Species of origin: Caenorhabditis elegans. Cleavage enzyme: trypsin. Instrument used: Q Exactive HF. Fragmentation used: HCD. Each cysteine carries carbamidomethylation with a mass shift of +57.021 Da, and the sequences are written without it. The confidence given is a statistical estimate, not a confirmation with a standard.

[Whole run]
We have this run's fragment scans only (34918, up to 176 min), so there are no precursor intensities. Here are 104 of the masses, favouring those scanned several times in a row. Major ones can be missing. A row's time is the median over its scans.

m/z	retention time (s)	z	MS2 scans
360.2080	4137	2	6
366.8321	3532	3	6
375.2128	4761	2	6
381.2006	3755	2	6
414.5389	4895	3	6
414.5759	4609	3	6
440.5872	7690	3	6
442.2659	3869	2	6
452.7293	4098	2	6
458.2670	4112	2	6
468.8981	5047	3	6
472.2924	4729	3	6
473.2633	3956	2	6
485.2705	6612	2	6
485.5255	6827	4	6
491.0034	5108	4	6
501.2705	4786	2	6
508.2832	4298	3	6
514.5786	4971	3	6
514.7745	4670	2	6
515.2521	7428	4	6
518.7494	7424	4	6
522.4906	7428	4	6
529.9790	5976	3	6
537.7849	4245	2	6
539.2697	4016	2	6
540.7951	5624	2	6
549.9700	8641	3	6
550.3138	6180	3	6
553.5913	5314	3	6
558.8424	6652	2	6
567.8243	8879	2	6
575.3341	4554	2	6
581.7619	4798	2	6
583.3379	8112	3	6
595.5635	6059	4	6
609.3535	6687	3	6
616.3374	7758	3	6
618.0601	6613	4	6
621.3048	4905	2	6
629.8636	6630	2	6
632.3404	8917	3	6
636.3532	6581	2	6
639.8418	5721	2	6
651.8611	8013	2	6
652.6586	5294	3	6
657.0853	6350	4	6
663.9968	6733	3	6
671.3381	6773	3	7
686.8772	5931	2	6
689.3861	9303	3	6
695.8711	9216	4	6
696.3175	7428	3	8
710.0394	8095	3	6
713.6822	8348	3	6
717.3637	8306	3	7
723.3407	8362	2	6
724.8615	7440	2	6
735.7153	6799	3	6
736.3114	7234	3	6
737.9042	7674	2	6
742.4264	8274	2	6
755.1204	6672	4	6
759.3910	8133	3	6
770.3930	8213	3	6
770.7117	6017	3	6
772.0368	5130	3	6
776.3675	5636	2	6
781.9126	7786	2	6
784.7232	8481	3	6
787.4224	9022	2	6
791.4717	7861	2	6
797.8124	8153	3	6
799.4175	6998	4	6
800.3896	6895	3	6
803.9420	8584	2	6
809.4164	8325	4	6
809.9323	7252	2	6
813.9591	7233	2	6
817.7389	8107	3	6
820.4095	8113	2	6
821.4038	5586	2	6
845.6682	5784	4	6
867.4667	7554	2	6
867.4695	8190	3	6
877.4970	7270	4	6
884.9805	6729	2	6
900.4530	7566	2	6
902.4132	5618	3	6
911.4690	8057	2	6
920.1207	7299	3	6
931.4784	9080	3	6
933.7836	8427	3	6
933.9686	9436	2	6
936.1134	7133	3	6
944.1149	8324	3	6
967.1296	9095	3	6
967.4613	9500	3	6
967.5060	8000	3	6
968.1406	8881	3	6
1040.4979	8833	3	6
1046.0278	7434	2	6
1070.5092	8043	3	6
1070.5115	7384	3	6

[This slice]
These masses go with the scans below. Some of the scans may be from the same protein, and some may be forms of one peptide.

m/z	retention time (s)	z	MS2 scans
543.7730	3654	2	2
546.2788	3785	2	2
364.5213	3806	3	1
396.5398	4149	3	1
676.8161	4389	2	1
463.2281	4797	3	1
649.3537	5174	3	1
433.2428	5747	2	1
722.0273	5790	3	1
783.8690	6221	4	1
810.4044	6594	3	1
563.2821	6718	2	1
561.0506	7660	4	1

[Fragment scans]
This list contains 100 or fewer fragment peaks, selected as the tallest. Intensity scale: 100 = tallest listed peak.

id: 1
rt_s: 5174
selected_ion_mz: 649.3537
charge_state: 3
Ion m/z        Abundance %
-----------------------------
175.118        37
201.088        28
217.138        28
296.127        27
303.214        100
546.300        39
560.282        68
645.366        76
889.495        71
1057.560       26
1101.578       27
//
Peak assignments: y1 175.118; y2 303.214; y4 546.300; y5 645.366; b8 889.495; y9 1057.560; b10 1101.578
Peptide call: (pyro)-QLPRPQVSPDTVVQDKR
Confidence: probable, 90%
Protein: 6-phosphogluconate dehydrogenase, decarboxylating (T25B9.9, Q17761)

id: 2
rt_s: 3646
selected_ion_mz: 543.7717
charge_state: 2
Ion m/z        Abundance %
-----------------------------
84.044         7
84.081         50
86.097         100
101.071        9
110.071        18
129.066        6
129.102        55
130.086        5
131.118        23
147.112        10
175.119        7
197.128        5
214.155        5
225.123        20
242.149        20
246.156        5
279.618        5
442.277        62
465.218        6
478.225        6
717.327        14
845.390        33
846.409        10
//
Peak assignments: imm(Q-NH3) 84.044; imm(L/I) 86.097; imm(Q) 101.071; y1 175.119; PV internal 197.128; a2 214.155; b2-NH3 225.123; b2 242.149; y2 246.156; y4 442.277; y8-H2O^2 478.225; y6 717.327; y7 845.390
Peptide call: IQQCDPVAR
Confidence: secure, 99%
Protein: DNA-directed RNA polymerases I, II, and III subunit RPABC1 (rpb-5, Q9N5K2)

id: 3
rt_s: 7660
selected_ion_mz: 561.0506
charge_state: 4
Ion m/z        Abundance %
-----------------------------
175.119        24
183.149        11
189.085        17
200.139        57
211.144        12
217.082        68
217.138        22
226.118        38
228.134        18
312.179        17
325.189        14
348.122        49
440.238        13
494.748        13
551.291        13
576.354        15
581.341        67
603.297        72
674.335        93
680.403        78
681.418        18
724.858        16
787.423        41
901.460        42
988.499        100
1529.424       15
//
Peak assignments: y1 175.119; SE-CO internal 189.085; a2 200.139; SE internal 217.082; PQ internal 226.118; b2 228.134; y2 312.179; PQV internal 325.189; SEM internal 348.122; y3 440.238; y8^2 494.748; y9^2 551.291; b5 581.341; y4 603.297; y5 674.335; b6 680.403; y12^2 724.858; y6 787.423; y7 901.460; y8 988.499
Peptide call: NIKPQVLSEMISNLAYQHR
Confidence: secure, 99%
Protein: Proteasome subunit beta type-3 (pbs-3, Q23237)

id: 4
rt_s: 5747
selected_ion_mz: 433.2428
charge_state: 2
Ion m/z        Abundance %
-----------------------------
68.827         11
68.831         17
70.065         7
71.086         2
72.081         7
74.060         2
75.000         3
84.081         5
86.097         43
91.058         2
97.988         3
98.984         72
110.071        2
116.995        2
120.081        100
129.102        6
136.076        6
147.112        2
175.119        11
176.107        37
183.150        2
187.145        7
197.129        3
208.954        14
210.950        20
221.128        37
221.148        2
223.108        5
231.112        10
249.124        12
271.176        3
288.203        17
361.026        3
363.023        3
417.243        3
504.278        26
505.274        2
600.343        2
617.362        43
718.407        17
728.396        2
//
Peak assignments: imm(T) 74.060; imm(L/I) 86.097; imm(F) 120.081; y1 175.119; a2 221.128; b2-H2O 231.112; b2 249.124; y2-NH3 271.176; y2 288.203; y3 417.243; y4 504.278; y5 617.362; y6 718.407
Peptide call: FTLSELR
Confidence: secure, 99%
Protein: RILP-like protein 1 (rilp-1, G5EFB9)

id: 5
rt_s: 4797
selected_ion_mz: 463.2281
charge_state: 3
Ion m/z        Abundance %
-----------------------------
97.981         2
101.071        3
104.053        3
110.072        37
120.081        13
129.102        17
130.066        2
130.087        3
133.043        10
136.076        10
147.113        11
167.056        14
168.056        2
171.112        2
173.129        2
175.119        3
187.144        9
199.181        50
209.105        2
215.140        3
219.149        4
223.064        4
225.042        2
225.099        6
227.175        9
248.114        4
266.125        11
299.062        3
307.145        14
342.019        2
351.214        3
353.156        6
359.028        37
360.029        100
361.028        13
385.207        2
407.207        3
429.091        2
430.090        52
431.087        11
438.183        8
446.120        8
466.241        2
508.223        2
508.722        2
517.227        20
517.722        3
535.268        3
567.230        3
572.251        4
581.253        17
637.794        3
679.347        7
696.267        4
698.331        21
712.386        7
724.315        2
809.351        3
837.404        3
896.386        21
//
Peak assignments: imm(M) 104.053; imm(H) 110.072; y1-H2O 129.102; y1-NH3 130.087; imm(C(cam)) 133.043; y1 147.113; a2 199.181; b2 227.175; GAH internal 266.125; y2 307.145; GAHS internal 353.156; y3 438.183; y8-H2O^2 508.223; y8-H2O^2 isotope 508.722; y8^2 517.227; y4 567.230; y10-H2O^2 572.251; y10^2 581.253; y11^2 637.794; y5 696.267; y6 809.351; y7 896.386
Peptide call: IIGAHSIEEMCK
Confidence: secure, 99%
Protein: 6-phosphogluconate dehydrogenase, decarboxylating (T25B9.9, Q17761)

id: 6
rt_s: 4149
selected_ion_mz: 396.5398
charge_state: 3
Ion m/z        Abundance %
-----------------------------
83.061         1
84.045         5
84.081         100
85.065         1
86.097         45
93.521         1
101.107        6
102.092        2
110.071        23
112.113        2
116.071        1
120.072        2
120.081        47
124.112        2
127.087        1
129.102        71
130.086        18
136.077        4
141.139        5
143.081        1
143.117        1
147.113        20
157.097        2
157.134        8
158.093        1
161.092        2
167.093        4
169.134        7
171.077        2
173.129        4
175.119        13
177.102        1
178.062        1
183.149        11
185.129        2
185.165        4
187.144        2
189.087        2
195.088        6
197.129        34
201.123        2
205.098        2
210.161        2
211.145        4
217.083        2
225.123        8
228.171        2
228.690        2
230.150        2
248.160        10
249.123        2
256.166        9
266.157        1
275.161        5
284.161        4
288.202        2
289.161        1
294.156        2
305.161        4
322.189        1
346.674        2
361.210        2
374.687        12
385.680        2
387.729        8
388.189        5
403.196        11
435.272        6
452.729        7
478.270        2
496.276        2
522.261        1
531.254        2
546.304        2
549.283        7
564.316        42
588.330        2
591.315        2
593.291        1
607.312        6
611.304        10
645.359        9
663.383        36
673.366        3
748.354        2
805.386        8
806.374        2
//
Peak assignments: no ion series assigned
Peptide call: no confident match

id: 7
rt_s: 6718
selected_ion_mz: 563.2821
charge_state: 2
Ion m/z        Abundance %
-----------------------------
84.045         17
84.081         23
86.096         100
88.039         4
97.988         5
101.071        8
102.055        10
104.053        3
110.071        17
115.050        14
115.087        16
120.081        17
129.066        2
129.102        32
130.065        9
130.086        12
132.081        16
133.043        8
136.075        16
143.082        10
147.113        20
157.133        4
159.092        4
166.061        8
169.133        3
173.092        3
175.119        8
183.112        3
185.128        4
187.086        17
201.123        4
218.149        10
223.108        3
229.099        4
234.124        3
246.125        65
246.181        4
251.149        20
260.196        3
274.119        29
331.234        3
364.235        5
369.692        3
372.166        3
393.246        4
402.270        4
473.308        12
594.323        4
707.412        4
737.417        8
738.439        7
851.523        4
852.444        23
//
Peak assignments: imm(K-NH3) 84.081; imm(L/I) 86.096; imm(D) 88.039; imm(F) 120.081; y1-H2O 129.102; y1-NH3 130.086; y1 147.113; imm(W) 159.092; LS-H2O internal 183.112; LS internal 201.123; a2 246.125; y2 246.181; b2 274.119; y3 393.246; y7 737.417; y8 852.444
Peptide call: SWDGLSSFVK
Confidence: secure, 99%
Protein: ADP-ribosylation factor GTPase-activating protein 1 (CELE_K02B12.7, P90904)

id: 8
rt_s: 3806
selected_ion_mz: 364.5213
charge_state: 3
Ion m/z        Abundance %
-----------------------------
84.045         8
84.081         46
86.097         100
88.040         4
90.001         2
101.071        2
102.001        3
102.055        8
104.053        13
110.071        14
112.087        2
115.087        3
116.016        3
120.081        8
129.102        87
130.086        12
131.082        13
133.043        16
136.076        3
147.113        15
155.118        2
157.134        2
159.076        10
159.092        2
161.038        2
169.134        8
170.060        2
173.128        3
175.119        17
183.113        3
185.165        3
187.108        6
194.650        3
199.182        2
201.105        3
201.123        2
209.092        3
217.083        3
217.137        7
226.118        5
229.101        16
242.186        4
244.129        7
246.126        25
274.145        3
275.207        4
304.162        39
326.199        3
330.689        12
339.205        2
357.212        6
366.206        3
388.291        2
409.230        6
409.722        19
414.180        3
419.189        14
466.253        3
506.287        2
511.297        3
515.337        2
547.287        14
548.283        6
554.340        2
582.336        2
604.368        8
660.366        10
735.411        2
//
Peak assignments: imm(E-H2O) 84.045; imm(K-NH3) 84.081; imm(L/I) 86.097; imm(D) 88.040; imm(E) 102.055; imm(R-NH3) 112.087; SA-CO internal 131.082; a1 133.043; SA internal 159.076; LS-CO internal 173.128; y1 175.119; LS-H2O internal 183.113; LS internal 201.123; LK internal 242.186; KD internal 244.129; a2 246.126; y4^2 274.145; y2 304.162; y5^2 330.689; LKD internal 357.212; y6^2 366.206; y7^2 409.722; b4-H2O 414.180; y3 419.189; y4 547.287; y5 660.366
Peptide call: CLSALKDER
Confidence: secure, 99%
Protein: 6-phosphogluconate dehydrogenase, decarboxylating (T25B9.9, Q17761)

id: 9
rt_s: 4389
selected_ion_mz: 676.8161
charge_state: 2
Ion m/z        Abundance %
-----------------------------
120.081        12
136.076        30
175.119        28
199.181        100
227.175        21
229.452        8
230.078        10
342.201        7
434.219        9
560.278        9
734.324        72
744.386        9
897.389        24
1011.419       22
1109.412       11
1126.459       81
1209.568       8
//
Peak assignments: imm(Y) 136.076; y1 175.119; a2 199.181; b2 227.175; DN internal 230.078; b3 342.201; y3 434.219; y6 734.324; y7 897.389; y9 1126.459
Peptide call: LIDNYGNECVR
Confidence: secure, 99%
Protein: RILP-like protein 1 (rilp-1, G5EFB9)

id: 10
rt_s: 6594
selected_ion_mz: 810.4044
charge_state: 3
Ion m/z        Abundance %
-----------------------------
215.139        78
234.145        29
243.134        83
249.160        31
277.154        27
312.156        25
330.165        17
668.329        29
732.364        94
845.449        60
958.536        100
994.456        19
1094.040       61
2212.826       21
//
Peak assignments: a2 215.139; y2 234.145; b2 243.134; b3-H2O 312.156; b3 330.165; y6 668.329; y19^2 1094.040
Peptide call: LESLINRPYFDGQEVYGDVSK
Confidence: uncertain, 60%
Protein: Smu-1 suppressor of mec-8 and unc-52 protein (smu-1, G5EEG7), if the peptide is right

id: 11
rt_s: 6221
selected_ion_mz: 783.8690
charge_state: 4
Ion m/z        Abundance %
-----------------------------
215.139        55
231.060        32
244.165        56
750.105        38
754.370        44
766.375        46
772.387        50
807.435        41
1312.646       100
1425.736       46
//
Peak assignments: TI internal 215.139; DD internal 231.060; y2 244.165; b7-H2O 754.370; b7 772.387; y7 807.435; y11 1312.646; y12 1425.736
Peptide call: EKVTAENVEDDDSSSTITQFESSFNKPK
Confidence: uncertain, 60%
Protein: ADP-ribosylation factor GTPase-activating protein 1 (CELE_K02B12.7, P90904), if the peptide is right

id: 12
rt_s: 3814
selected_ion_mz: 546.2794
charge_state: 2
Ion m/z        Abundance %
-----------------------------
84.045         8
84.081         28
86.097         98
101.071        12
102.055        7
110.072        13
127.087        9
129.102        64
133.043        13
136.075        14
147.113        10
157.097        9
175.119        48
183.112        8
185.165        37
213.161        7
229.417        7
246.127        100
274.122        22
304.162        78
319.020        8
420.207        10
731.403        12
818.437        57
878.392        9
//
Peak assignments: imm(E-H2O) 84.045; imm(K-NH3) 84.081; imm(L/I) 86.097; imm(E) 102.055; a1 133.043; y1 175.119; a2 246.127; b2 274.122; y2 304.162; y6 731.403; y7 818.437
Peptide call: CLSALKDER
Confidence: secure, 98%
Protein: 6-phosphogluconate dehydrogenase, decarboxylating (T25B9.9, Q17761)

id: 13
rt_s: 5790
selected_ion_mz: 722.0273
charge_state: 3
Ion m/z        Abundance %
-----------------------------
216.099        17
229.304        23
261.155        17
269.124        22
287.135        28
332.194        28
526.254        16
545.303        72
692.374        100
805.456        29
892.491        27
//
Peak assignments: SQ internal 216.099; y2 261.155; b3-H2O 269.124; b3 287.135; y3 332.194; y6 545.303; y7 692.374; y8 805.456; y9 892.491
Peptide call: ASQLSENVSQNNSLFGGVANK
Confidence: probable, 90%
Protein: ADP-ribosylation factor GTPase-activating protein 1 (CELE_K02B12.7, P90904)

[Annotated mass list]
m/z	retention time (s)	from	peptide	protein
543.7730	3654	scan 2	IQQCDPVAR	rpb-5
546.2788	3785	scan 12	CLSALKDER	T25B9.9
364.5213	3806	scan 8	CLSALKDER	T25B9.9
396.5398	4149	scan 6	unlabelled	-
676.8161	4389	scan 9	LIDNYGNECVR	rilp-1
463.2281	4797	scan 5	IIGAHSIEEMCK	T25B9.9
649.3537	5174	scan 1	(pyro)-QLPRPQVSPDTVVQDKR	T25B9.9
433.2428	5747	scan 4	FTLSELR	rilp-1
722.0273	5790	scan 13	ASQLSENVSQNNSLFGGVANK	ADP-ribosylation factor GTPase-activating protein 1 (P90904)
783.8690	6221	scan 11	EKVTAENVEDDDSSSTITQFESSFNKPK (uncertain)	ADP-ribosylation factor GTPase-activating protein 1 (P90904), if the peptide is right
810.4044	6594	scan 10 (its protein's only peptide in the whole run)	LESLINRPYFDGQEVYGDVSK (uncertain)	smu-1, if the peptide is right (rests on one peptide)
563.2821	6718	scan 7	SWDGLSSFVK	ADP-ribosylation factor GTPase-activating protein 1 (P90904)
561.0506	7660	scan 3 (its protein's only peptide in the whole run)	NIKPQVLSEMISNLAYQHR	pbs-3 (rests on one peptide)

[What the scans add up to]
- Scans 1, 5, 8 and 12: 3 peptides of 6-phosphogluconate dehydrogenase, decarboxylating (T25B9.9, Q17761). These scans cover residues 52-63, 288-296 and 302-318 of its 484 residues.
- Scans 4 and 9: 2 peptides of RILP-like protein 1 (rilp-1, G5EFB9). These scans cover residues 34-44 and 260-266 of its 419 residues.
- Scans 7 and 13: 2 peptides of ADP-ribosylation factor GTPase-activating protein 1 (CELE_K02B12.7, P90904). These scans cover residues 242-262 and 270-279 of its 423 residues. Scan 11 may belong here too.